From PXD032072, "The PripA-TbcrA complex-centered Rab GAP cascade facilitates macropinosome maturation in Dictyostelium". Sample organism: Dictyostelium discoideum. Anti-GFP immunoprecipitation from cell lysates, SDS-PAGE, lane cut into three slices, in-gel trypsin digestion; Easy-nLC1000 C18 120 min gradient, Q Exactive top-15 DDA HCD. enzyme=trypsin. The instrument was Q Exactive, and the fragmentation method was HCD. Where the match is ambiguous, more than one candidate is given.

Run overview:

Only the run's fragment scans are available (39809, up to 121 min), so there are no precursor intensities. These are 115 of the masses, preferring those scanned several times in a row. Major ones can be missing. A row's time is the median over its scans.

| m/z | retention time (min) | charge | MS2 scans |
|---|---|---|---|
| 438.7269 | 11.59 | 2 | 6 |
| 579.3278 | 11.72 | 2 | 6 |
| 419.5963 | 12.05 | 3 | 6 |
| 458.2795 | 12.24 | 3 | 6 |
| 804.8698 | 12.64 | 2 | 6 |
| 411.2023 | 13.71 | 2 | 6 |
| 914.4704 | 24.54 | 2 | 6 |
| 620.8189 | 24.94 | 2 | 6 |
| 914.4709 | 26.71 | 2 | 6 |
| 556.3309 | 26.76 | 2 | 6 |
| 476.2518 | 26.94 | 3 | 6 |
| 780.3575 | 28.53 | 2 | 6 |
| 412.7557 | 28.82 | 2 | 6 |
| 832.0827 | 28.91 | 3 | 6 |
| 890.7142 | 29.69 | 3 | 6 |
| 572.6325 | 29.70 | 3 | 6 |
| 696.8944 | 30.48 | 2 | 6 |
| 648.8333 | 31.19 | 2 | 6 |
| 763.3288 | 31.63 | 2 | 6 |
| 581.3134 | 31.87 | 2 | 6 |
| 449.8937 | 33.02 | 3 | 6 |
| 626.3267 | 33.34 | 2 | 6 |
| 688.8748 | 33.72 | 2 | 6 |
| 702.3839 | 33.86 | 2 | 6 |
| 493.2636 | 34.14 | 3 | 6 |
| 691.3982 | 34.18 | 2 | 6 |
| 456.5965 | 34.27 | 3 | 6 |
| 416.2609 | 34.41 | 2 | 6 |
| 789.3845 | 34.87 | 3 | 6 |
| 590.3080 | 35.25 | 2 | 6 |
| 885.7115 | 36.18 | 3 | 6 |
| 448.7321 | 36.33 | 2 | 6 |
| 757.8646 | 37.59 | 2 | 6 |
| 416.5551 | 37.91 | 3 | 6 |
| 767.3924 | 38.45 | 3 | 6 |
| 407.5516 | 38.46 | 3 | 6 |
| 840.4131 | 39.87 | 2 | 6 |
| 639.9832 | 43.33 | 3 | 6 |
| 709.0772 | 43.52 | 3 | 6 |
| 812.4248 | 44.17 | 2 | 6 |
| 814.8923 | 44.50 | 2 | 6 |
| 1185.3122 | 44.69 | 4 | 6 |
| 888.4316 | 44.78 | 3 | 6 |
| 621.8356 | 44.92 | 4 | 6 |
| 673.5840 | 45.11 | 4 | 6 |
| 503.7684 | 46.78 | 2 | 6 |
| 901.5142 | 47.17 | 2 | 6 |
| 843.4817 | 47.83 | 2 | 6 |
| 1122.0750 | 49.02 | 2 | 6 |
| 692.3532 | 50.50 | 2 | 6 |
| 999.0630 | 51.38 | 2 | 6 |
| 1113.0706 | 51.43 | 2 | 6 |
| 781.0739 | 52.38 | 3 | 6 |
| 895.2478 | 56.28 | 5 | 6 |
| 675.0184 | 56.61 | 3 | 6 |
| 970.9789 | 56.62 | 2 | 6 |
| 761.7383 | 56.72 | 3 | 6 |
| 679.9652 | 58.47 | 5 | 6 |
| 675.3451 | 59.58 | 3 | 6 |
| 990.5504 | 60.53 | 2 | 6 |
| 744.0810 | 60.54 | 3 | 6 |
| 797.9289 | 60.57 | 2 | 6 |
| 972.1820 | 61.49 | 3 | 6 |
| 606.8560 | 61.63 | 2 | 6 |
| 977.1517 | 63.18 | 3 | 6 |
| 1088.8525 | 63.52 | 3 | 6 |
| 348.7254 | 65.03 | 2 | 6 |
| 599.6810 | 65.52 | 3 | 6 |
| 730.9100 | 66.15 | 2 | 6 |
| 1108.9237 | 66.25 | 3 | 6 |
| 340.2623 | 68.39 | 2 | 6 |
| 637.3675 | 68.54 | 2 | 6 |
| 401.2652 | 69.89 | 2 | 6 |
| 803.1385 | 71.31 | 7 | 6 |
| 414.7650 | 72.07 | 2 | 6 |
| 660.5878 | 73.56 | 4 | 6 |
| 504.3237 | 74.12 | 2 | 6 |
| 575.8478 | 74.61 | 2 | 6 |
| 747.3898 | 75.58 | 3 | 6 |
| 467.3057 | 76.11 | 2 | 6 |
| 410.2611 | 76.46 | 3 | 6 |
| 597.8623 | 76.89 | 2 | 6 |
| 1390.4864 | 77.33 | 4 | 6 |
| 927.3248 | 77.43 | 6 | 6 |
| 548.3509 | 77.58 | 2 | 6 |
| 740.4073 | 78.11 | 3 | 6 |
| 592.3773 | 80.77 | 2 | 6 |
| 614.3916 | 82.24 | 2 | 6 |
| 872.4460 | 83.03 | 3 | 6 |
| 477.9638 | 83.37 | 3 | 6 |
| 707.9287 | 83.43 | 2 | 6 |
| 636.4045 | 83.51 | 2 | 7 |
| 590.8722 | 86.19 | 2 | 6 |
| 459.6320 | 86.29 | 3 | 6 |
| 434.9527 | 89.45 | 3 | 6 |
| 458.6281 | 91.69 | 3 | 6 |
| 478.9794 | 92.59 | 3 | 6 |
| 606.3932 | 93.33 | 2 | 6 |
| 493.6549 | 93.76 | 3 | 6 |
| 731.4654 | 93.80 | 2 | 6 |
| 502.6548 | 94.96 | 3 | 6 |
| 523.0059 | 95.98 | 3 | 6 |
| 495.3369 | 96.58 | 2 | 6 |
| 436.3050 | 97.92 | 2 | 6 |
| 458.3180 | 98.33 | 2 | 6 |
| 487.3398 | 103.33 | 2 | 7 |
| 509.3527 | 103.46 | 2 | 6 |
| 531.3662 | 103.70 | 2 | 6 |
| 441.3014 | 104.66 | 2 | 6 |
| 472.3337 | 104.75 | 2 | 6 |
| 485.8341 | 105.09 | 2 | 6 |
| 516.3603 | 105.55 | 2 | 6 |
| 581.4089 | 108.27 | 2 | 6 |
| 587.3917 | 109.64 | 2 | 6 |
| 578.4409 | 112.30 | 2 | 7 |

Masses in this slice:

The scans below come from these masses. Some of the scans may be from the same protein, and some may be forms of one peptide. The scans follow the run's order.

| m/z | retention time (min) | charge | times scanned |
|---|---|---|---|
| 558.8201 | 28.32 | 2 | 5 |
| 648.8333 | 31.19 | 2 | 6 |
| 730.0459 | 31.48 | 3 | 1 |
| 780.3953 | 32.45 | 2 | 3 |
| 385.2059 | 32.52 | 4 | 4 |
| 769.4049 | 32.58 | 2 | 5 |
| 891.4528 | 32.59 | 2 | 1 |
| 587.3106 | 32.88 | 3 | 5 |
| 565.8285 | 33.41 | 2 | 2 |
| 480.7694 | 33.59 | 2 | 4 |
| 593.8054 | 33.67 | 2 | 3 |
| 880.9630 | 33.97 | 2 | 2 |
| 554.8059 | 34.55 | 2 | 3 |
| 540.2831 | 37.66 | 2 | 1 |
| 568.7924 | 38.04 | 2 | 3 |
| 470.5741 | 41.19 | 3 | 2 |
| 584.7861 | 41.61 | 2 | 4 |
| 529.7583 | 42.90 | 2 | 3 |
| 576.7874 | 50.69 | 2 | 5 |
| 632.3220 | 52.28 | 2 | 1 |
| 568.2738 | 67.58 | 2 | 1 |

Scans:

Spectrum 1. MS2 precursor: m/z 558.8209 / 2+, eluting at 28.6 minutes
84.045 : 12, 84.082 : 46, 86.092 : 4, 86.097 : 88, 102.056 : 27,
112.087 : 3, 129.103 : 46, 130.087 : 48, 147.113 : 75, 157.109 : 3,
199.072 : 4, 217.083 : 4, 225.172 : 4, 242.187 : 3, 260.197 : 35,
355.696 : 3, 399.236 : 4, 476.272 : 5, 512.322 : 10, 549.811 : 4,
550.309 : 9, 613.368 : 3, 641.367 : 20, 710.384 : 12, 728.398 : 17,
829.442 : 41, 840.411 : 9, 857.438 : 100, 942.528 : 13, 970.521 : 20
Potential peptides:
1. RLEIESEIK	99%
Protein: PH domain-containing protein DDB_G0275795 (DDB_G0275795, Q1ZXL0)
Marked peaks: y1 +K 147.113, y2 +I 260.197, y4 +SE 476.272, b3 +RLE 399.236, b4 +I 512.322, b5 +E 641.367, b6 +S 728.398, b7 +E 857.438, b8 +I 970.521, y1-H2O 129.103, y1-NH3 130.087, y2-H2O 242.187, b6-H2O 710.384, b6-H2O^2+ 355.696, b7-NH3 840.411, a5 613.368, a7 829.442, a8 942.528, precursor-H2O^2+ 549.811, precursor-NH3^2+ 550.309, int(ES-H2O) 199.072, int(ES) 217.083, Imm-E-H2O 84.045, Imm-K-NH3 84.082, Imm-L/I 86.097, Imm-E 102.056, Imm-R-NH3 112.087

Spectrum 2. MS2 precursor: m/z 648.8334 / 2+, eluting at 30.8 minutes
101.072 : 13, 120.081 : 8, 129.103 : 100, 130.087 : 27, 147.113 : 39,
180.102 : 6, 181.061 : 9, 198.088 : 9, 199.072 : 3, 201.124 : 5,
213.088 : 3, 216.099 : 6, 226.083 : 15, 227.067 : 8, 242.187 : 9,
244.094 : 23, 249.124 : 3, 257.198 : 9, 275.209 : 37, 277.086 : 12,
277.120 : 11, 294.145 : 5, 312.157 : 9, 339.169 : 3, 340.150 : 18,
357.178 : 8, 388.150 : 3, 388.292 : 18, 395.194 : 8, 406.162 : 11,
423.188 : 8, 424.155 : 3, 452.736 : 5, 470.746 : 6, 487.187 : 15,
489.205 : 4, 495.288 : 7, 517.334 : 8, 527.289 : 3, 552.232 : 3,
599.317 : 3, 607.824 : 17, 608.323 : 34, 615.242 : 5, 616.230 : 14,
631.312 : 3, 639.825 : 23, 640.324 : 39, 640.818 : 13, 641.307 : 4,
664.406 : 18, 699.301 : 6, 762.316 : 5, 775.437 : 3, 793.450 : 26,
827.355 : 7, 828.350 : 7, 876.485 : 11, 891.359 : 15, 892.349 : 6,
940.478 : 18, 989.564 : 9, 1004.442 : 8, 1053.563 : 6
Potential peptides:
1. QDLM[+15.9949]EFEIKK	99%
Protein: PH domain-containing protein DDB_G0275795 (DDB_G0275795, Q1ZXL0)
Marked peaks: y1 +K 147.113, y2 +K 275.209, y3 +I 388.292, y4 +E 517.334, y5 +F 664.406, y6 +E 793.450, y7 +M[+15.9949] 940.478, y7^2+ 470.746, y8 +L 1053.563, y8^2+ 527.289, b2 +QD 244.094, b3 +L 357.178, y1-H2O 129.103, y1-NH3 130.087, y2-H2O 257.198, y6-H2O 775.437, y7-CH4SO 876.485, y8-CH4SO 989.564, y8-CH4SO^2+ 495.288, b2-H2O 226.083, b2-NH3 227.067, b3-H2O 339.169, b3-NH3 340.150, b4-NH3 487.187, b5-H2O 615.242, b5-NH3 616.230, b6-H2O 762.316, b7-H2O 891.359, b7-NH3 892.349, b8-H2O 1004.442, a1 101.072, a2 216.099, precursor-H2O^2+ 639.825, precursor-NH3^2+ 640.324, int(IK) 242.187, int(EF-CO) 249.124, int(M[+15.9949]E) 277.086, int(EF) 277.120, int(EFE-H2O) 388.150, int(EFE) 406.162, int(M[+15.9949]EF) 424.155, Imm-F 120.081

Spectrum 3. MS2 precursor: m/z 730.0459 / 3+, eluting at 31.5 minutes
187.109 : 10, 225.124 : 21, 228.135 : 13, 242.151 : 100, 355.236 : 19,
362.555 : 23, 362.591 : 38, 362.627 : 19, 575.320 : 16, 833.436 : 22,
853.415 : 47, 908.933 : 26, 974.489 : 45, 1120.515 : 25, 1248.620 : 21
Potential peptides:
1. LQLQLDQTKTDAEEK[+58.0055]QNK	30%
2. LQLQLDQTKTDAEEKQNK[+58.0055]	5%
3. another sequence or form	65%
Protein: PH domain-containing protein DDB_G0275795 (DDB_G0275795, Q1ZXL0), if the peptide is right
Marked peaks for the first candidate: y4 575.320, y9 1120.515, y10 +K 1248.620, y14^2+ 853.415, b2 +LQ 242.151, b3 +L 355.236, y15-NH3^2+ 908.933, b2-NH3 225.124

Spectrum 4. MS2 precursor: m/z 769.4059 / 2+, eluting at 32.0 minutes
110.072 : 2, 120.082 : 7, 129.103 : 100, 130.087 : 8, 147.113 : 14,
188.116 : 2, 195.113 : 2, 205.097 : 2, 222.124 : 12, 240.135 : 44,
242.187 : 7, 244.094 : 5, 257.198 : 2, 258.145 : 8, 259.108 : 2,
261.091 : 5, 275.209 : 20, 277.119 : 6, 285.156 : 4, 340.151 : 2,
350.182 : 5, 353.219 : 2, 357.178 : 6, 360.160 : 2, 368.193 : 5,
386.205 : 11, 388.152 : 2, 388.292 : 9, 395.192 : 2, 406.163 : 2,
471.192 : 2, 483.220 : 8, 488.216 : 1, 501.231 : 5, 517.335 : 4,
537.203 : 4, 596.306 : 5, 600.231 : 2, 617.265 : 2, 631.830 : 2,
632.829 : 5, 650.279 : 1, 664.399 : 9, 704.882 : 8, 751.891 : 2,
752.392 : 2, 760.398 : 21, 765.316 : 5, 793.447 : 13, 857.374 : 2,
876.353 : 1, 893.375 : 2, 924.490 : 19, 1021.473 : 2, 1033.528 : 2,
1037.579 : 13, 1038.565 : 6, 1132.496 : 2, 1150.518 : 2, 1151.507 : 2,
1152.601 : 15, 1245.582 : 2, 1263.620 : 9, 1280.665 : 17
Relative to scan 2, the neutral mass is about 241.14 Da heavier. Recurring here: scan 2's y1, y2, y3, y4, y5 and y6.
Potential peptides:
1. EKQDLMEFEIKK	99%
Protein: PH domain-containing protein DDB_G0275795 (DDB_G0275795, Q1ZXL0)
Marked peaks: y1 +K 147.113, y2 +K 275.209, y3 +I 388.292, y4 +E 517.335, y5 +F 664.399, y6 +E 793.447, y7 +M 924.490, y8 +L 1037.579, y9 +D 1152.601, y10 +Q 1280.665, y11^2+ +K 704.882, b2 +EK 258.145, b3 +Q 386.205, b4 +D 501.231, b8 1021.473, b9 +E 1150.518, y1-H2O 129.103, y1-NH3 130.087, y2-H2O 257.198, y10-NH3 1263.620, y10-H2O^2+ 631.830, b2-H2O 240.135, b3-H2O 368.193, b4-H2O 483.220, b5-H2O 596.306, b7-NH3 857.374, b9-H2O 1132.496, b10-H2O 1245.582, precursor-H2O^2+ 760.398, int(IK) 242.187, int(QD) 244.094, int(EF-H2O) 259.108, int(ME) 261.091, int(EF) 277.119, int(QDL) 357.178, int(DLM) 360.160, int(EFE-H2O) 388.152, int(EFE) 406.163, int(QDLM) 488.216, int(MEFE) 537.203, Imm-F 120.082

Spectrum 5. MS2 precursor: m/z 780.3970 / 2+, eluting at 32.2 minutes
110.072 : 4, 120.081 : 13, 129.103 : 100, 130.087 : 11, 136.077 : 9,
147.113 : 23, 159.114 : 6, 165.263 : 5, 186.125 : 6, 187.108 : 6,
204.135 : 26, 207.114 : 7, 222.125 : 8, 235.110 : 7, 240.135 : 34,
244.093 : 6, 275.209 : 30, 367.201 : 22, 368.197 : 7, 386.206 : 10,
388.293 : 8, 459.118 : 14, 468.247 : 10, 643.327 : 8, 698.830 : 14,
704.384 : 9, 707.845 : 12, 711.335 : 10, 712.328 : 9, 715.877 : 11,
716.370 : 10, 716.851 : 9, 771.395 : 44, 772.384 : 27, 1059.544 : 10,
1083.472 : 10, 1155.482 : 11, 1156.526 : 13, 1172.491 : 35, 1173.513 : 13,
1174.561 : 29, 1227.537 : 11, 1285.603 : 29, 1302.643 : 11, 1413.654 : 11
Relative to scan 4, the neutral mass is about 21.98 Da heavier. Shared peaks include that scan's b3, y1, y2 and y3. Moved by the same mass, divided by the ion's charge: that scan's b9 to 1172.491, y8 to 1059.544, y9 to 1174.561, y10 to 1302.643, y11^2+ to 715.877.
Potential peptides:
1. EKQDLMEFEIKK plus a sodium ion in place of a proton (+21.982 Da), site not determined	90%
Protein: PH domain-containing protein DDB_G0275795 (DDB_G0275795, Q1ZXL0)
Marked peaks: y1 +K 147.113, y2 +K 275.209, y3 +I 388.293, y8 1059.544, y9 +D 1174.561, y10 +Q 1302.643, y11^2+ +K 715.877, b3 +EKQ 386.206, b9 1172.491, b11 +IK 1413.654, y1-H2O 129.103, y1-NH3 130.087, y10-NH3 1285.603, b2-H2O 240.135, b3-H2O 368.197, b9-NH3 1155.482, b11-NH3^2+ 698.830, precursor-H2O^2+ 771.395, int(QD) 244.093, Imm-F 120.081

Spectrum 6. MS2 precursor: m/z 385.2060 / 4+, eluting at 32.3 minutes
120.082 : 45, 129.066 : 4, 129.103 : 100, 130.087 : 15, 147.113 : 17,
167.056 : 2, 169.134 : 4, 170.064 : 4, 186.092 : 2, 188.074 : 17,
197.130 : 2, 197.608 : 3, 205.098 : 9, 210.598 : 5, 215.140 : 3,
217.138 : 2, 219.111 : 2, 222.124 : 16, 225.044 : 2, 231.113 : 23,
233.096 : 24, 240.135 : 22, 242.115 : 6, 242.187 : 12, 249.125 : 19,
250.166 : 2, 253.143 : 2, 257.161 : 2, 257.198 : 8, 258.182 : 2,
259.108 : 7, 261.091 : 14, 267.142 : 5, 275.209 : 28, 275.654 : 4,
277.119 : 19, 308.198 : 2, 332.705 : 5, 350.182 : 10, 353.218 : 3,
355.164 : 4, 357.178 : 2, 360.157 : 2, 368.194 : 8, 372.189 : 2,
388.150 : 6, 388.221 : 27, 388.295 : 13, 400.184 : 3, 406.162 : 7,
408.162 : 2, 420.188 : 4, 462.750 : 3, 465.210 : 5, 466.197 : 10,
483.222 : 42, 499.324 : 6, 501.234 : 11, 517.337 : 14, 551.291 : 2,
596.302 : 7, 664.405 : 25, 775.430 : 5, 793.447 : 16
Same neutral mass as scan 4, in a different charge state and at about the same time. Shared peaks include scan 4's b4, y1, y2, y3, y4, y5 and y6.
Potential peptides:
1. EKQDLMEFEIKK	99%
Protein: PH domain-containing protein DDB_G0275795 (DDB_G0275795, Q1ZXL0)
Marked peaks: y1 +K 147.113, y2 +K 275.209, y3 +I 388.295, y4 +E 517.337, y5 +F 664.405, y5^2+ 332.705, y6 +E 793.447, y7^2+ +M 462.750, b4 501.234, y1-H2O 129.103, y1-NH3 130.087, y2-H2O 257.198, y2-NH3 258.182, y4-H2O 499.324, y4-H2O^2+ 250.166, y6-H2O 775.430, y6-H2O^2+ 388.221, b2-H2O 240.135, b3-H2O 368.194, b4-H2O 483.222, b4-H2O^2+ 242.115, b5-H2O 596.302, int(ME-CO) 233.096, int(IK) 242.187, int(EF-CO) 249.125, int(KQ) 257.161, int(EF-H2O) 259.108, int(ME) 261.091, int(EF) 277.119, int(QDL) 357.178, int(KQD) 372.189, int(EFE-H2O) 388.150, int(EFE) 406.162, int(MEF) 408.162, Imm-F 120.082

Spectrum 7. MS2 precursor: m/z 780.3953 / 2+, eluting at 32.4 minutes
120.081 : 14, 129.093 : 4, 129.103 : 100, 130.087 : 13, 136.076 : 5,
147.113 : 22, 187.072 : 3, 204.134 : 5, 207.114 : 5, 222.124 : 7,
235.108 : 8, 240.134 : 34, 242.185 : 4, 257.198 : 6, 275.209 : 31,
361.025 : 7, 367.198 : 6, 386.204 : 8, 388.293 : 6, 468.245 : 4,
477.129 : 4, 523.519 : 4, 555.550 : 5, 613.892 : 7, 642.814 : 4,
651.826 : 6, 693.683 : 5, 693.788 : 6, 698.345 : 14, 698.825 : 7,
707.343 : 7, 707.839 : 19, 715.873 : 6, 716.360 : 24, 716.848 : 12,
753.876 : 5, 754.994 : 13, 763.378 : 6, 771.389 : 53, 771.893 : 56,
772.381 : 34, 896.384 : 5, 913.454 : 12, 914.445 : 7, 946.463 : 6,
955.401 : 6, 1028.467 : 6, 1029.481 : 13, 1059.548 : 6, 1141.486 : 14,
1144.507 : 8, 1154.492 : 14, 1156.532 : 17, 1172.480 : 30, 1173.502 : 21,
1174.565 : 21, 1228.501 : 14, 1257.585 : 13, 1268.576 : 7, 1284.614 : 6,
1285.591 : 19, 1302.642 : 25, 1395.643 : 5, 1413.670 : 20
Same precursor as scan 5 and at about the same time. Recurring here: scan 5's b11, y1, y2, y3, y8, y9, y10 and y11^2+.
Potential peptides:
1. EKQDLMEFEIKK with a sodium ion in place of a proton (+21.982 Da); the site is not settled	90%
Protein: PH domain-containing protein DDB_G0275795 (DDB_G0275795, Q1ZXL0)
Marked peaks: y1 +K 147.113, y2 +K 275.209, y3 +I 388.293, y7 946.463, y8 +L 1059.548, y9 +D 1174.565, y10 +Q 1302.642, y10^2+ 651.826, y11^2+ +K 715.873, b3 +EKQ 386.204, b7 896.384, b9 +FE 1172.480, b10 +I 1285.591, b11 +K 1413.670, b11^2+ 707.343, y1-H2O 129.103, y1-NH3 130.087, y2-H2O 257.198, y10-H2O 1284.614, y10-H2O^2+ 642.814, b2-H2O 240.134, b9-H2O 1154.492, b11-H2O 1395.643, b11-H2O^2+ 698.345, b11-NH3^2+ 698.825, a10 1257.585, precursor-H2O^2+ 771.389, precursor-NH3^2+ 771.893, int(IK) 242.185, Imm-F 120.081

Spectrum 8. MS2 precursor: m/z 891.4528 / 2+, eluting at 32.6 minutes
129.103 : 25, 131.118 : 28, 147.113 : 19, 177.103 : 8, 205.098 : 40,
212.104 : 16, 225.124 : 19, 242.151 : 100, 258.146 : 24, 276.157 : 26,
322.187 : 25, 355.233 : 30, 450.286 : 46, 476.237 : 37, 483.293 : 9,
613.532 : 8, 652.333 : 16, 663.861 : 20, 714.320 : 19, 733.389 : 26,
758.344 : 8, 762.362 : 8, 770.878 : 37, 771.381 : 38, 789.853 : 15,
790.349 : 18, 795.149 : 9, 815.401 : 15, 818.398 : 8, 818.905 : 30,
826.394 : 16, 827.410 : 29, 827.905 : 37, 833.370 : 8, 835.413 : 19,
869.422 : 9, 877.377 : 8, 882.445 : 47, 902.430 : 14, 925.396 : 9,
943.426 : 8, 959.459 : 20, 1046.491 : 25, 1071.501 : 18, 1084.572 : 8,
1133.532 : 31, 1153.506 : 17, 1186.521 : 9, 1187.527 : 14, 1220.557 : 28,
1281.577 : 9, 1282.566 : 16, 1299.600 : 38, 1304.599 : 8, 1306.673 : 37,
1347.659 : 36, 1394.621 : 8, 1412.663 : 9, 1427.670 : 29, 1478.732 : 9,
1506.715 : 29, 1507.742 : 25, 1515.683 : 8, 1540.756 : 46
Potential peptides:
1. LQLQLDQTKTDAEEK with a sodium ion in place of a proton (+21.982 Da) (unlocalised)	90%
Protein: PH domain-containing protein DDB_G0275795 (DDB_G0275795, Q1ZXL0)
Marked peaks: y1 +K 147.113, y2 +E 276.157, y4 +AE 476.237, y8 943.426, y9 +Q 1071.501, y10 +D 1186.521, y11 +L 1299.600, y12 +Q 1427.670, y13 +L 1540.756, y13^2+ 770.878, b2 +LQ 242.151, b3 +L 355.233, b4 +Q 483.293, b11 1306.673, b14^2+ +AEE 818.398, y1-H2O 129.103, y2-H2O 258.146, y11-H2O 1281.577, y11-NH3 1282.566, y13-NH3^2+ 762.362, y14-NH3^2+ 826.394, b2-NH3 225.124, precursor-H2O^2+ 882.445, y13^2+ M+1 771.381, y10 M+1 1187.527

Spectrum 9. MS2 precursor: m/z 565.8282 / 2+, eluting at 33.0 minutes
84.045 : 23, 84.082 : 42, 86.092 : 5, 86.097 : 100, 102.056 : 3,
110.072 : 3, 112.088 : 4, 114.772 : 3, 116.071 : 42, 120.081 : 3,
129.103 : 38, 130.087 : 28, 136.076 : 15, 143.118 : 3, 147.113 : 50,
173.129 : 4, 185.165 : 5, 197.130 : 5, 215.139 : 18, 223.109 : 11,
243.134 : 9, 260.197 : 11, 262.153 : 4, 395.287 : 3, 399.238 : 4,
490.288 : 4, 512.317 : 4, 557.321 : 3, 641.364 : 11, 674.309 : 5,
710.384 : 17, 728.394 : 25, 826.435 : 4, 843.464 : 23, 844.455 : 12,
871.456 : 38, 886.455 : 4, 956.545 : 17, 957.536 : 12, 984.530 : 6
Against scan 1, the neutral mass is about 14.01 Da heavier. Recurring here: scan 1's b3, b4, b5, b6, y1 and y2. Moved by the same mass: that scan's b7 to 871.456, b8 to 984.530, y4 to 490.288.
Potential peptides:
1. RLEIESE[+14.0157]IK	90%
Protein: PH domain-containing protein DDB_G0275795 (DDB_G0275795, Q1ZXL0)
Marked peaks: y1 +K 147.113, y2 +I 260.197, y4 +SE[+14.0157] 490.288, b3 +RLE 399.238, b4 +I 512.317, b5 +E 641.364, b6 +S 728.394, b7 +E[+14.0157] 871.456, b8 +I 984.530, y1-H2O 129.103, y1-NH3 130.087, y8-H2O 956.545, b6-H2O 710.384, a7 843.464, precursor-NH3^2+ 557.321, int(LE-CO) 215.139, int(LE) 243.134, Imm-E-H2O 84.045, Imm-K-NH3 84.082, Imm-L/I 86.097, Imm-E 102.056, Imm-R-NH3 112.088

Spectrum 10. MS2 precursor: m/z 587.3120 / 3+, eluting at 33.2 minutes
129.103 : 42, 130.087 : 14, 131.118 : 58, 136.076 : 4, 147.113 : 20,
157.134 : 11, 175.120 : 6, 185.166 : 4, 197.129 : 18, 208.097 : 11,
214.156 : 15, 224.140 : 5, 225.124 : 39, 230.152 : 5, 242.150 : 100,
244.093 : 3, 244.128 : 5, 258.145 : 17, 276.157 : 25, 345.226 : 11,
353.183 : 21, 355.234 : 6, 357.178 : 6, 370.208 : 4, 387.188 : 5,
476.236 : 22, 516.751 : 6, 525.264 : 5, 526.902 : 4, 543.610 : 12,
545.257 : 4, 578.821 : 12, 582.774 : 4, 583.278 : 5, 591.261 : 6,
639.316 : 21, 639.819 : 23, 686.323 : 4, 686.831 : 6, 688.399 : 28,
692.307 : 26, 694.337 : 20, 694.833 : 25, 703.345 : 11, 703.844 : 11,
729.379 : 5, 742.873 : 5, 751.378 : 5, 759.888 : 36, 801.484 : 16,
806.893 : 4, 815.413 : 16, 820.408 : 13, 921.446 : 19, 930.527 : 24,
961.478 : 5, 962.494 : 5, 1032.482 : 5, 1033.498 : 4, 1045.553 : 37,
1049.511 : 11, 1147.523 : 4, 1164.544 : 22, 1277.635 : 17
Against scan 8, the neutral mass is about 21.98 Da lighter. Recurring here: that scan's b2, b3, y1, y2 and y4. Shifted by that mass, divided by the ion's charge: that scan's y8 to 921.446, y9 to 1049.511, y10 to 1164.544, y11 to 1277.635, y13^2+ to 759.888.
Potential peptides:
1. LQLQLDQTKTDAEEK	99%
Protein: PH domain-containing protein DDB_G0275795 (DDB_G0275795, Q1ZXL0)
Marked peaks: y1 +K 147.113, y2 +E 276.157, y4 +AE 476.236, y5 +D 591.261, y6 +T 692.307, y7 +K 820.408, y8 +T 921.446, y9 +Q 1049.511, y9^2+ 525.264, y10 +D 1164.544, y10^2+ 582.774, y11 +L 1277.635, y11^2+ 639.316, y12^2+ +Q 703.345, y13^2+ +L 759.888, b2 +LQ 242.150, b3 +L 355.234, y1-H2O 129.103, y1-NH3 130.087, y2-H2O 258.145, y3-H2O 387.188, y9-NH3 1032.482, y9-NH3^2+ 516.751, y10-NH3 1147.523, y12-H2O^2+ 694.337, y12-NH3^2+ 694.833, y13-NH3^2+ 751.378, y14-NH3^2+ 815.413, b2-H2O 224.140, b2-NH3 225.124, a2 214.156, int(TK) 230.152, int(DQ) 244.093, int(QLD) 357.178, int(QLQ) 370.208, y10^2+ M+1 583.278, y11^2+ M+1 639.819, y12^2+ M+1 703.844

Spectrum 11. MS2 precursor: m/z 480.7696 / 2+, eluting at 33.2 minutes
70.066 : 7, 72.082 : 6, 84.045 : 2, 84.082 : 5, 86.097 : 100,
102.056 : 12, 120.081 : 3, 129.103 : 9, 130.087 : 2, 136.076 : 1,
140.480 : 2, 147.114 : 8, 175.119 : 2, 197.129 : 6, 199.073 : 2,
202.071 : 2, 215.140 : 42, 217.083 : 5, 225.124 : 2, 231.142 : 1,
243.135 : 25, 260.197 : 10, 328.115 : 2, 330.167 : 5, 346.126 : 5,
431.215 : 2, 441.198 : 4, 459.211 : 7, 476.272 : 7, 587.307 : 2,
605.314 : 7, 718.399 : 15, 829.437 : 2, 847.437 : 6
Against scan 1, this peptide measures about 156.10 Da lighter. Shared peaks include that scan's y1, y2 and y4. Shifted by that mass: scan 1's b3 to 243.135 (b2 here).
Potential peptides:
1. LEIESEIK	99%
Protein: PH domain-containing protein DDB_G0275795 (DDB_G0275795, Q1ZXL0)
Marked peaks: y1 +K 147.114, y2 +I 260.197, y4 +SE 476.272, y5 +E 605.314, y6 +I 718.399, y7 +E 847.437, b2 +LE 243.135, y1-H2O 129.103, y1-NH3 130.087, y5-H2O 587.307, y7-H2O 829.437, b2-H2O 225.124, a2 215.140, int(ES-H2O) 199.073, int(ES) 217.083, int(ESE-H2O) 328.115, int(IES) 330.167, int(ESE) 346.126, int(EIES) 459.211, Imm-E-H2O 84.045, Imm-K-NH3 84.082, Imm-L/I 86.097, Imm-E 102.056

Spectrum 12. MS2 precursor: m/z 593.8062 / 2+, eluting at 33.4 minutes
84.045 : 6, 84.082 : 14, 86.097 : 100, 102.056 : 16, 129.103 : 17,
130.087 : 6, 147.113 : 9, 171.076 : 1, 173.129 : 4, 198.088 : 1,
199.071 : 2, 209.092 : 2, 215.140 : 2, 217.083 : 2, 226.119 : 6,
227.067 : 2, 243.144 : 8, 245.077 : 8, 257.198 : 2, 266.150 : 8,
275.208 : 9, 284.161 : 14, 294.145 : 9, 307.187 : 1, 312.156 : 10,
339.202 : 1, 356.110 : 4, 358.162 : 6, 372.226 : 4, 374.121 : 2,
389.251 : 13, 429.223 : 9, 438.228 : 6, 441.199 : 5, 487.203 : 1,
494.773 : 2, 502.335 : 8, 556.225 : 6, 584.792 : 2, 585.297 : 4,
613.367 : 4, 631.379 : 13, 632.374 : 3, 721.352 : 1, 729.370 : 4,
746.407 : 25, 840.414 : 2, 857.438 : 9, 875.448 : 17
Potential peptides:
1. [-17.0265]-QSIEDELNKK	99%
Protein: PH domain-containing protein DDB_G0275795 (DDB_G0275795, Q1ZXL0)
Marked peaks: y1 +K 147.113, y2 +K 275.208, y3 +N 389.251, y4 +L 502.335, y5 +E 631.379, y6 +D 746.407, y7 +E 875.448, y7^2+ 438.228, y8^2+ +I 494.773, b2 +[-17.0265]-QS 199.071, b3 +I 312.156, b4 +E 441.199, b5 +D 556.225, y1-H2O 129.103, y1-NH3 130.087, y2-H2O 257.198, y3-NH3 372.226, y5-H2O 613.367, y5-H2O^2+ 307.187, y7-H2O 857.438, y7-H2O^2+ 429.223, b3-H2O 294.145, a1 84.045, a2 171.076, a3 284.161, precursor-H2O^2+ 584.792, int(ED-CO) 217.083, int(ED-H2O) 227.067, int(NK) 243.144, int(ED) 245.077, int(EDE-H2O) 356.110, int(IED) 358.162, int(EDE) 374.121, int(IEDE) 487.203, Imm-K-NH3 84.082, Imm-L/I 86.097, Imm-E 102.056

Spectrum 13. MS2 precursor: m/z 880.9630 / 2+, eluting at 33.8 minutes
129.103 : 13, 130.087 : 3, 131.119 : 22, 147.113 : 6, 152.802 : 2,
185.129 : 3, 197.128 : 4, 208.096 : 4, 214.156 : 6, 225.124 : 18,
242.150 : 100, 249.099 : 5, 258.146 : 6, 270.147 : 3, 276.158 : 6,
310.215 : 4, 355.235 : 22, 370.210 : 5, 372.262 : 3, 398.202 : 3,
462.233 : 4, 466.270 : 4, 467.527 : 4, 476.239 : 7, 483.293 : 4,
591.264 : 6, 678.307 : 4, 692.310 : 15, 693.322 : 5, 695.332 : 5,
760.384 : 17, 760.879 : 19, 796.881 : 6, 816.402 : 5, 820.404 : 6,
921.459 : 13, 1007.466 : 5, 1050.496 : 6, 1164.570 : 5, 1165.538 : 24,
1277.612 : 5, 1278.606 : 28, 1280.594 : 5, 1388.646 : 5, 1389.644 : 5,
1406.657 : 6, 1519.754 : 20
Against scan 10, the neutral mass is about 1.00 Da heavier. Shared peaks include that scan's b3, y1, y2, y4, y5, y6, y7 and y8. Shifted by that mass, divided by the ion's charge: that scan's y9 to 1050.496, y10 to 1165.538, y11 to 1278.606, y13^2+ to 760.384.
Potential peptides:
1. LQLQLDQ[+0.9840]TKTDAEEK	99%
Protein: PH domain-containing protein DDB_G0275795 (DDB_G0275795, Q1ZXL0)
Marked peaks: y1 +K 147.113, y2 +E 276.158, y4 +AE 476.239, y5 +D 591.264, y6 +T 692.310, y7 +K 820.404, y8 +T 921.459, y9 +Q[+0.9840] 1050.496, y10 +D 1165.538, y11 +L 1278.606, y12 +Q 1406.657, y13 +L 1519.754, y13^2+ 760.384, b2 +LQ 242.150, b3 +L 355.235, b4 +Q 483.293, y1-H2O 129.103, y1-NH3 130.087, y2-H2O 258.146, y12-H2O 1388.646, y12-NH3 1389.644, y12-NH3^2+ 695.332, b2-NH3 225.124, b4-NH3 466.270, a2 214.156, int(QLQ) 370.210, y13^2+ M+1 760.879

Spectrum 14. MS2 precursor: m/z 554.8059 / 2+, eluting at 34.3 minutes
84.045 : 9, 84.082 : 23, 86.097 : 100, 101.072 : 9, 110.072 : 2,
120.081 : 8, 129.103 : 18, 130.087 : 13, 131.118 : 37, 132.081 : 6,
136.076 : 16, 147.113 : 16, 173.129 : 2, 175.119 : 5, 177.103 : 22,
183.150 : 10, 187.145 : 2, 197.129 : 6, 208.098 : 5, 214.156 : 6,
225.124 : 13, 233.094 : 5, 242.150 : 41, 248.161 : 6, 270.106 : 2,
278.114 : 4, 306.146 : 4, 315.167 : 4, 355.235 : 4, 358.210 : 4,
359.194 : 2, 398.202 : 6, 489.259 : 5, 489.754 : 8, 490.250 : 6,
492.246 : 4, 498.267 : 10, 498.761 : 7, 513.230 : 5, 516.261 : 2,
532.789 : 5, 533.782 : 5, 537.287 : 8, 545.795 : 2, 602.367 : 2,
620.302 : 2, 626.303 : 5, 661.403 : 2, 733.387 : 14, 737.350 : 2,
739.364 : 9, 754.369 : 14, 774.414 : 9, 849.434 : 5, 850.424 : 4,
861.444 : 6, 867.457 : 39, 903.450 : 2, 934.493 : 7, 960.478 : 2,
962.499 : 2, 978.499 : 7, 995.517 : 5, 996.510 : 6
Relative to scan 8, this peptide measures about 673.29 Da lighter. The peaks in common include that scan's b2, b3 and y1. Shifted by that mass: that scan's y10 to 513.230 (y4 here), y12 to 754.369 (y6 here), y13 to 867.457 (y7 here).
Potential peptides:
1. LQLQLDQTK + a sodium ion in place of a proton (+21.982 Da) (site open)	90%
Protein: PH domain-containing protein DDB_G0275795 (DDB_G0275795, Q1ZXL0)
Marked peaks: y1 +K 147.113, y2 +T 248.161, y4 +D[+21.9819]Q 513.230, y6 +QL 754.369, y7 +L 867.457, y8 +Q 995.517, y8^2+ 498.267, b2 +LQ 242.150, b3 +L 355.235, b6 +QLD[+21.9819] 733.387, b7 +Q 861.444, b8 +T 962.499, y1-H2O 129.103, y1-NH3 130.087, y3-H2O 358.210, y3-NH3 359.194, y6-NH3 737.350, y7-NH3 850.424, y8-H2O^2+ 489.259, y8-NH3^2+ 489.754, b2-NH3 225.124, a2 214.156, a8 934.493, precursor-H2O^2+ 545.795, int(LQLD[+21.9819]) 492.246, Imm-Q-NH3 84.045, Imm-K-NH3 84.082, Imm-L/I 86.097, Imm-Q 101.072

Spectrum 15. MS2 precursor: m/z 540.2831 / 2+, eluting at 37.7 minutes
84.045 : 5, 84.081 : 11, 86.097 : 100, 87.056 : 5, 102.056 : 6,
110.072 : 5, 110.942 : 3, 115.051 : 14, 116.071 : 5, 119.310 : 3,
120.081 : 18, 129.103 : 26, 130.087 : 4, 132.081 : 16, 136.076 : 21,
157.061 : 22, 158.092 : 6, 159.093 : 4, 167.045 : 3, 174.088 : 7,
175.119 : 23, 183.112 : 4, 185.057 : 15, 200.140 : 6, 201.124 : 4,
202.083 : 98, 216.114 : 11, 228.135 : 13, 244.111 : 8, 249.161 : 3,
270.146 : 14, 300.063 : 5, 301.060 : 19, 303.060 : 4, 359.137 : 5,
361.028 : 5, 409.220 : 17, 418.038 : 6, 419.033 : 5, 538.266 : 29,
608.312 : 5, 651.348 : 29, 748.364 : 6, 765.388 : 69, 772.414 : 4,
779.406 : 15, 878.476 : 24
Potential peptides:
1. SNINLESFR	99%
Protein: PH domain-containing protein DDB_G0275795 (DDB_G0275795, Q1ZXL0)
Marked peaks: y1 +R 175.119, y3 +SF 409.220, y4 +E 538.266, y5 +L 651.348, y6 +N 765.388, y7 +I 878.476, b2 +SN 202.083, y1-NH3 158.092, y6-NH3 748.364, b2-NH3 185.057, a2 174.088, int(NI-CO) 200.140, int(NI) 228.135, Imm-E-H2O 84.045, Imm-L/I 86.097, Imm-N 87.056, Imm-E 102.056, Imm-F 120.081

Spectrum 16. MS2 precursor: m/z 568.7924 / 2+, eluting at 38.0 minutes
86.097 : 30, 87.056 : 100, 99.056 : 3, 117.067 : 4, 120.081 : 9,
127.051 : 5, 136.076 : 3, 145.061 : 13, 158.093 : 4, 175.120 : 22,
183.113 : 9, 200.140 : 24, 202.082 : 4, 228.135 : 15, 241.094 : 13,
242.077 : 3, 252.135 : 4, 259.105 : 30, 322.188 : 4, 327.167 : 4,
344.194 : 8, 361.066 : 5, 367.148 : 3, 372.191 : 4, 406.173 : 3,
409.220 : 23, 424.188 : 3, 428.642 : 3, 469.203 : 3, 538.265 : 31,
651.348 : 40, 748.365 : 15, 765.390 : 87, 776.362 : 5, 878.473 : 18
Against scan 15, this peptide measures about 57.02 Da heavier. Recurring here: scan 15's y1, y3, y4, y5, y6 and y7. Shifted by that mass: scan 15's b2 to 259.105 (b3 here).
Potential peptides:
1. GSNINLESFR	99%
Protein: PH domain-containing protein DDB_G0275795 (DDB_G0275795, Q1ZXL0)
Marked peaks: y1 +R 175.120, y2 +F 322.188, y3 +S 409.220, y4 +E 538.265, y5 +L 651.348, y6 +N 765.390, y7 +I 878.473, b2 +GS 145.061, b3 +N 259.105, b4 +I 372.191, y1-NH3 158.093, y6-NH3 748.365, b2-H2O 127.051, b3-H2O 241.094, b3-NH3 242.077, b5-NH3 469.203, a2 117.067, a4 344.194, int(NI-CO) 200.140, int(SN) 202.082, int(NI) 228.135, Imm-L/I 86.097, Imm-N 87.056, Imm-F 120.081

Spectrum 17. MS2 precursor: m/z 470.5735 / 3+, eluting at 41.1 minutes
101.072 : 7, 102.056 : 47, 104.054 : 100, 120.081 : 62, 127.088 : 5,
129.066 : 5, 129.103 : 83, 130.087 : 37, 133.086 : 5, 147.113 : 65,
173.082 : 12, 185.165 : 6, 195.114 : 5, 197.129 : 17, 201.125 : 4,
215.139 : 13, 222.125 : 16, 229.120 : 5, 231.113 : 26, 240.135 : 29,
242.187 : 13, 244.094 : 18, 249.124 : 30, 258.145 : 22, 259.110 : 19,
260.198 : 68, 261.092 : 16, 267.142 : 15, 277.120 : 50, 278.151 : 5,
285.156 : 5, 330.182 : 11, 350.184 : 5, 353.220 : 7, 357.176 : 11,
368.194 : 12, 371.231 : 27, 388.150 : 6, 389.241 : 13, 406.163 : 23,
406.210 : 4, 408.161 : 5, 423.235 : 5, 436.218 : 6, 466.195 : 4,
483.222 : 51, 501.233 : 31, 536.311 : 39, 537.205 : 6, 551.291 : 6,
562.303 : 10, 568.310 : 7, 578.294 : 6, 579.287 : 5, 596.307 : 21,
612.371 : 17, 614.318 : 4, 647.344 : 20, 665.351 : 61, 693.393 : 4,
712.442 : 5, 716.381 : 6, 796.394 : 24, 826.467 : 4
Relative to scan 6, the neutral mass is about 128.10 Da lighter. The peaks in common include scan 6's b4 and y1. Moved by the same mass: that scan's y3 to 260.198 (y2 here), y4 to 389.241 (y3 here), y5 to 536.311 (y4 here), y6 to 665.351 (y5 here).
Potential peptides:
1. EKQDLMEFEIK	99%
Protein: PH domain-containing protein DDB_G0275795 (DDB_G0275795, Q1ZXL0)
Marked peaks: y1 +K 147.113, y2 +I 260.198, y3 +E 389.241, y4 +F 536.311, y5 +E 665.351, y6 +M 796.394, b2 +EK 258.145, b4 +QD 501.233, b5 +L 614.318, y1-H2O 129.103, y1-NH3 130.087, y2-H2O 242.187, y3-H2O 371.231, y5-H2O 647.344, b2-H2O 240.135, b3-H2O 368.194, b4-H2O 483.222, b5-H2O 596.307, a1 102.056, int(DL-CO) 201.125, int(DL) 229.120, int(QD) 244.094, int(EF-CO) 249.124, int(EF-H2O) 259.110, int(ME) 261.092, int(EF) 277.120, int(QDL) 357.176, int(EFE-H2O) 388.150, int(EFE) 406.163, int(MEF) 408.161, int(MEFE) 537.205, Imm-Q 101.072, Imm-M 104.054, Imm-F 120.081

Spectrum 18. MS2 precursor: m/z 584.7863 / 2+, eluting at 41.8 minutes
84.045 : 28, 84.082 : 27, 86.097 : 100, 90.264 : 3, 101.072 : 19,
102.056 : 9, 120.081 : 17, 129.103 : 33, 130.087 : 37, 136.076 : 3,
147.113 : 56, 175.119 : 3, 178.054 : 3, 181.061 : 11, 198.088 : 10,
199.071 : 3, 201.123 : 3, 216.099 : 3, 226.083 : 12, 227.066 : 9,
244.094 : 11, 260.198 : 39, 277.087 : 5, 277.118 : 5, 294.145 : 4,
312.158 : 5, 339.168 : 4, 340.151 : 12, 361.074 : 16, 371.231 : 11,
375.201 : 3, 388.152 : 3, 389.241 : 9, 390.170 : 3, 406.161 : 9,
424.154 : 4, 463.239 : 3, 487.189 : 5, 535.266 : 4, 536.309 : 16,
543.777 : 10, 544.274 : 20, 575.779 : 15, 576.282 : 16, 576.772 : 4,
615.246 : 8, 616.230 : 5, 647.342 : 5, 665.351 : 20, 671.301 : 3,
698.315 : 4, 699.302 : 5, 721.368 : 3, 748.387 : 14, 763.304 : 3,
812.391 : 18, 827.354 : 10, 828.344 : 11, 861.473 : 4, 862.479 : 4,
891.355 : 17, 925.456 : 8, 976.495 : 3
Against scan 2, the neutral mass is about 128.09 Da lighter. The peaks in common include scan 2's b2 and y1. Moved by the same mass: that scan's y3 to 260.198 (y2 here), y4 to 389.241 (y3 here), y5 to 536.309 (y4 here), y6 to 665.351 (y5 here), y7 to 812.391 (y6 here).
Potential peptides:
1. QDLM[+15.9949]EFEIK	99%
Protein: PH domain-containing protein DDB_G0275795 (DDB_G0275795, Q1ZXL0)
Marked peaks: y1 +K 147.113, y2 +I 260.198, y3 +E 389.241, y4 +F 536.309, y5 +E 665.351, y6 +M[+15.9949] 812.391, y7^2+ +L 463.239, b2 +QD 244.094, y1-H2O 129.103, y1-NH3 130.087, y3-H2O 371.231, y5-H2O 647.342, y6-CH4SO 748.387, y7-CH4SO 861.473, y8-CH4SO 976.495, b2-H2O 226.083, b2-NH3 227.066, b3-H2O 339.168, b3-NH3 340.151, b4-NH3 487.189, b5-H2O 615.246, b5-NH3 616.230, b6-NH3 763.304, b7-H2O 891.355, a1 101.072, a2 216.099, precursor-H2O^2+ 575.779, int(M[+15.9949]E) 277.087, int(EF) 277.118, int(EFE-H2O) 388.152, int(LM[+15.9949]E) 390.170, int(EFE) 406.161, int(M[+15.9949]EF) 424.154, Imm-E-H2O 84.045, Imm-K-NH3 84.082, Imm-L/I 86.097, Imm-E 102.056, Imm-F 120.081, precursor-H2O^2+ M+1 576.282, y7-CH4SO M+1 862.479

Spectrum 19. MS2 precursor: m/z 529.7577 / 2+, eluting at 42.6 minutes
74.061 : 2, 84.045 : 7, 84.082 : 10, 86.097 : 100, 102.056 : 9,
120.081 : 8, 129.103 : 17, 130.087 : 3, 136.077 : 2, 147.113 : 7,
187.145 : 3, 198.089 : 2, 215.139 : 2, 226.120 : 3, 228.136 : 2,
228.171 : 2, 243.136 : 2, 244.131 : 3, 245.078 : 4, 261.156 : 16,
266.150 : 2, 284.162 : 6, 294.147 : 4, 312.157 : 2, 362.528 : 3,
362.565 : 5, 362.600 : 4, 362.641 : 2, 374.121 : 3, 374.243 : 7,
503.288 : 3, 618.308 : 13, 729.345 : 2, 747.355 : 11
Relative to scan 12, the neutral mass is about 128.10 Da lighter. Recurring here: scan 12's b3 and y1. Shifted by that mass: that scan's y3 to 261.156 (y2 here), y4 to 374.243 (y3 here), y5 to 503.288 (y4 here), y6 to 618.308 (y5 here), y7 to 747.355 (y6 here).
Potential peptides:
1. [-17.0265]-QSIEDELNK	99%
Protein: PH domain-containing protein DDB_G0275795 (DDB_G0275795, Q1ZXL0)
Marked peaks: y1 +K 147.113, y2 +N 261.156, y3 +L 374.243, y4 +E 503.288, y5 +D 618.308, y6 +E 747.355, b3 +[-17.0265]-QSI 312.157, y1-H2O 129.103, y1-NH3 130.087, y2-NH3 244.131, y4-H2O^2+ 243.136, y6-H2O 729.345, b3-H2O 294.147, a1 84.045, a3 284.162, int(LN) 228.136, int(ED) 245.078, int(EDE) 374.121, Imm-K-NH3 84.082, Imm-L/I 86.097, Imm-E 102.056

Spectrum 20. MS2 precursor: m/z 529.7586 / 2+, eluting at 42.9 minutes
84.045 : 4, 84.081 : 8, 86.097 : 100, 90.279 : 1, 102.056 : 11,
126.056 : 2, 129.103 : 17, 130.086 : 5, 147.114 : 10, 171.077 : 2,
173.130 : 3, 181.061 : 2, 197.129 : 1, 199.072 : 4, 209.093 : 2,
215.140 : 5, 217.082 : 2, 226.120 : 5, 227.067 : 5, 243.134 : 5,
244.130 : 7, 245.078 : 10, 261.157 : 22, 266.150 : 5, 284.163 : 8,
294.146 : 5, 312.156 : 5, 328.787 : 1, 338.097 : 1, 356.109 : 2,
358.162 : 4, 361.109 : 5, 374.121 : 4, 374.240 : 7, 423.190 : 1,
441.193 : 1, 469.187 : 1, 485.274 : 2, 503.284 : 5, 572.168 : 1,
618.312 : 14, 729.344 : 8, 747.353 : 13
The same precursor as scan 19 and at about the same time. The peaks in common include scan 19's b3, y1, y2, y3, y4, y5 and y6.
Potential peptides:
1. [-17.0265]-QSIEDELNK	99%
Protein: PH domain-containing protein DDB_G0275795 (DDB_G0275795, Q1ZXL0)
Marked peaks: y1 +K 147.114, y2 +N 261.157, y3 +L 374.240, y4 +E 503.284, y5 +D 618.312, y6 +E 747.353, b2 +[-17.0265]-QS 199.072, b3 +I 312.156, y1-H2O 129.103, y1-NH3 130.086, y2-NH3 244.130, y4-H2O 485.274, y6-H2O 729.344, b2-H2O 181.061, b3-H2O 294.146, b4-H2O 423.190, a1 84.045, a2 171.077, a3 284.163, int(IE-CO) 215.140, int(ED-CO) 217.082, int(ED-H2O) 227.067, int(IE) 243.134, int(ED) 245.078, int(EDE-H2O) 356.109, int(IED) 358.162, int(EDE) 374.121, Imm-K-NH3 84.081, Imm-L/I 86.097, Imm-E 102.056

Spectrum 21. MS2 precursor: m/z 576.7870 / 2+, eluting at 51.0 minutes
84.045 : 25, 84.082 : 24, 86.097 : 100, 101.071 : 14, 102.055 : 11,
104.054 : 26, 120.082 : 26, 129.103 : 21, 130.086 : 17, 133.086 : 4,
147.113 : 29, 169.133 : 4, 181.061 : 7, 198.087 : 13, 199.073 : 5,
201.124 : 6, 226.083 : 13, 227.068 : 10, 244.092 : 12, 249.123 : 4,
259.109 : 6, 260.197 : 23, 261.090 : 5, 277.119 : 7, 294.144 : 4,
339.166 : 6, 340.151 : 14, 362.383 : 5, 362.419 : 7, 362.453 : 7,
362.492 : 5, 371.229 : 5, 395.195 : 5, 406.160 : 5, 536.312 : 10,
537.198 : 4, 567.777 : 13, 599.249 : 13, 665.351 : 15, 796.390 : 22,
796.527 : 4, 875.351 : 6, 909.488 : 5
Relative to scan 18, the neutral mass is about 16.00 Da lighter. The peaks in common include that scan's b2, y1, y2, y4 and y5. Moved by the same mass: scan 18's y6 to 796.390.
Potential peptides:
1. QDLMEFEIK	99%
Protein: PH domain-containing protein DDB_G0275795 (DDB_G0275795, Q1ZXL0)
Marked peaks: y1 +K 147.113, y2 +I 260.197, y4 +FE 536.312, y5 +E 665.351, y6 +M 796.390, y7 +L 909.488, b2 +QD 244.092, y1-H2O 129.103, y1-NH3 130.086, y3-H2O 371.229, b2-H2O 226.083, b2-NH3 227.068, b3-H2O 339.166, b3-NH3 340.151, b5-H2O 599.249, b7-H2O 875.351, a1 101.071, precursor-H2O^2+ 567.777, int(EF-CO) 249.123, int(EF-H2O) 259.109, int(ME) 261.090, int(EF) 277.119, int(EFE) 406.160, Imm-E-H2O 84.045, Imm-K-NH3 84.082, Imm-L/I 86.097, Imm-E 102.055, Imm-M 104.054, Imm-F 120.082

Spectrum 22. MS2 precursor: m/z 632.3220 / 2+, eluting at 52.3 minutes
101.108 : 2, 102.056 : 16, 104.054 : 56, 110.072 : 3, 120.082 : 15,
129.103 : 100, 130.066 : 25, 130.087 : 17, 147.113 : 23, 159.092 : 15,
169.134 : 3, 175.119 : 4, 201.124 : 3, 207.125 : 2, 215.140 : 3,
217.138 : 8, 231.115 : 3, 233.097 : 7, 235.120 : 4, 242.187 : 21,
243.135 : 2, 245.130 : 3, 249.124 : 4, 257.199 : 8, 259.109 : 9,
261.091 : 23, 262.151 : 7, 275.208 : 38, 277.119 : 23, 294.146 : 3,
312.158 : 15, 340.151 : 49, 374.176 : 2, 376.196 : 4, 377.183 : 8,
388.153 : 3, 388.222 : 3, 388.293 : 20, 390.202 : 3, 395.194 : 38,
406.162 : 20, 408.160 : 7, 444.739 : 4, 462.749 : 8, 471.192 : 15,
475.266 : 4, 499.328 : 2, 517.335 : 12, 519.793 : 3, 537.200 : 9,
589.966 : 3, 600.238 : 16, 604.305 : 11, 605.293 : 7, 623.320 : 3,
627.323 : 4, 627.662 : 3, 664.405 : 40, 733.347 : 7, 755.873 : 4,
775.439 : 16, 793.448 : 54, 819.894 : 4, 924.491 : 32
Relative to scan 2, the neutral mass is about 33.02 Da lighter. Recurring here: scan 2's y1, y2, y3, y4, y5 and y6.
Potential peptides:
1. [-17.0265]-QDLMEFEIKK	99%
Protein: PH domain-containing protein DDB_G0275795 (DDB_G0275795, Q1ZXL0)
Marked peaks: y1 +K 147.113, y2 +K 275.208, y3 +I 388.293, y4 +E 517.335, y5 +F 664.405, y6 +E 793.448, y7 +M 924.491, y7^2+ 462.749, b3 +[-17.0265]-QDL 340.151, b4 +M 471.192, b5 +E 600.238, y1-H2O 129.103, y1-NH3 130.087, y2-H2O 257.199, y4-H2O 499.328, y6-H2O 775.439, y6-H2O^2+ 388.222, a3 312.158, precursor-H2O^2+ 623.320, int(EI-CO) 215.140, int(LM-CO) 217.138, int(ME-CO) 233.097, int(EI) 243.135, int(LM) 245.130, int(EF-CO) 249.124, int(EF-H2O) 259.109, int(ME) 261.091, int(EF) 277.119, int(LME) 374.176, int(EFE-H2O) 388.153, int(FEI) 390.202, int(EFE) 406.162, int(MEF) 408.160, int(MEFE) 537.200, Imm-K 101.108, Imm-E 102.056, Imm-M 104.054, Imm-F 120.082
Likely interfering peptide: IKELESSRPVETFPHEFLWTEEVNSR, charge 5, m/z 632.73; its peaks: y1 175.119, b2 242.187, y2 262.151, y3 376.196, y4 475.266, y5 604.305, y6 733.347

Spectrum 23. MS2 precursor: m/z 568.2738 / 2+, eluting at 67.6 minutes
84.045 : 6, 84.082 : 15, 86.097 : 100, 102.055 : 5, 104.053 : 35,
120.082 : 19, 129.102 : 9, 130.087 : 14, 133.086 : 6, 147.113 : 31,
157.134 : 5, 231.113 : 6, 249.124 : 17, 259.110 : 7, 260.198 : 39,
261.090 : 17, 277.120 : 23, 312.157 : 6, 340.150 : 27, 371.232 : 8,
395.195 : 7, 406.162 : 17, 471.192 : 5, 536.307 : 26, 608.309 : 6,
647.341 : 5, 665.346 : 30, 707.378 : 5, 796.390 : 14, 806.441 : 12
Against scan 21, the neutral mass is about 17.03 Da lighter. The peaks in common include scan 21's y1, y2, y4, y5 and y6.
Potential peptides:
1. [-17.0265]-QDLMEFEIK	99%
Protein: PH domain-containing protein DDB_G0275795 (DDB_G0275795, Q1ZXL0)
Marked peaks: y1 +K 147.113, y2 +I 260.198, y4 +FE 536.307, y5 +E 665.346, y6 +M 796.390, b3 +[-17.0265]-QDL 340.150, b4 +M 471.192, y1-H2O 129.102, y1-NH3 130.087, y3-H2O 371.232, y5-H2O 647.341, a1 84.045, a3 312.157, int(EF-CO) 249.124, int(EF-H2O) 259.110, int(ME) 261.090, int(EF) 277.120, int(EFE) 406.162, Imm-K-NH3 84.082, Imm-L/I 86.097, Imm-E 102.055, Imm-M 104.053, Imm-F 120.082

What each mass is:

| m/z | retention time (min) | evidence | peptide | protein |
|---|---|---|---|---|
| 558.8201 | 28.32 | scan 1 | RLEIESEIK | DDB_G0275795 |
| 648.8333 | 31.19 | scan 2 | QDLM[+15.9949]EFEIKK | DDB_G0275795 |
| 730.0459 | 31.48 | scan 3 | LQLQLDQTKTDAEEK[+58.0055]QNK (only a guess) | DDB_G0275795, if the peptide is right |
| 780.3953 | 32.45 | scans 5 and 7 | EKQDLMEFEIKK with a sodium ion in place of a proton (+21.982 Da); the site is not settled | DDB_G0275795 |
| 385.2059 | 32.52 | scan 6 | EKQDLMEFEIKK | DDB_G0275795 |
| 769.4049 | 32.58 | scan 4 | EKQDLMEFEIKK | DDB_G0275795 |
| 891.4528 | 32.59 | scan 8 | LQLQLDQTKTDAEEK and a sodium ion in place of a proton (+21.982 Da), position not fixed by the fragments | DDB_G0275795 |
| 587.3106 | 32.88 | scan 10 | LQLQLDQTKTDAEEK | DDB_G0275795 |
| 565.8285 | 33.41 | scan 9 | RLEIESE[+14.0157]IK | DDB_G0275795 |
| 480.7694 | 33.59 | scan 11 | LEIESEIK | DDB_G0275795 |
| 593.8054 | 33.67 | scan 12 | [-17.0265]-QSIEDELNKK | DDB_G0275795 |
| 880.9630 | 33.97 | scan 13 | LQLQLDQ[+0.9840]TKTDAEEK | DDB_G0275795 |
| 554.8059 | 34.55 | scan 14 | LQLQLDQTK with a sodium ion in place of a proton (+21.982 Da) (unlocalised) | DDB_G0275795 |
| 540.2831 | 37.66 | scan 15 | SNINLESFR | DDB_G0275795 |
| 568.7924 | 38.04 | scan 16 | GSNINLESFR | DDB_G0275795 |
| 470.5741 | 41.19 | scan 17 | EKQDLMEFEIK | DDB_G0275795 |
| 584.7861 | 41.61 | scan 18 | QDLM[+15.9949]EFEIK | DDB_G0275795 |
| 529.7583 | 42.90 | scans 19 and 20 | [-17.0265]-QSIEDELNK | DDB_G0275795 |
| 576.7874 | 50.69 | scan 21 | QDLMEFEIK | DDB_G0275795 |
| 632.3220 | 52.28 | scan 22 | [-17.0265]-QDLMEFEIKK | DDB_G0275795 |
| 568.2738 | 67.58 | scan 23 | [-17.0265]-QDLMEFEIK | DDB_G0275795 |

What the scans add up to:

- Scans 1, 2, 4, 5, 6, 7, 8, 9, 10, 11, 12, 13, 14, 15, 16, 17, 18, 19, 20, 21, 22 and 23: 12 peptides of PH domain-containing protein DDB_G0275795 (DDB_G0275795, Q1ZXL0). These scans cover residues 473-492, 496-516 and 518-532 of its 808 residues. Scan 3 may belong here too.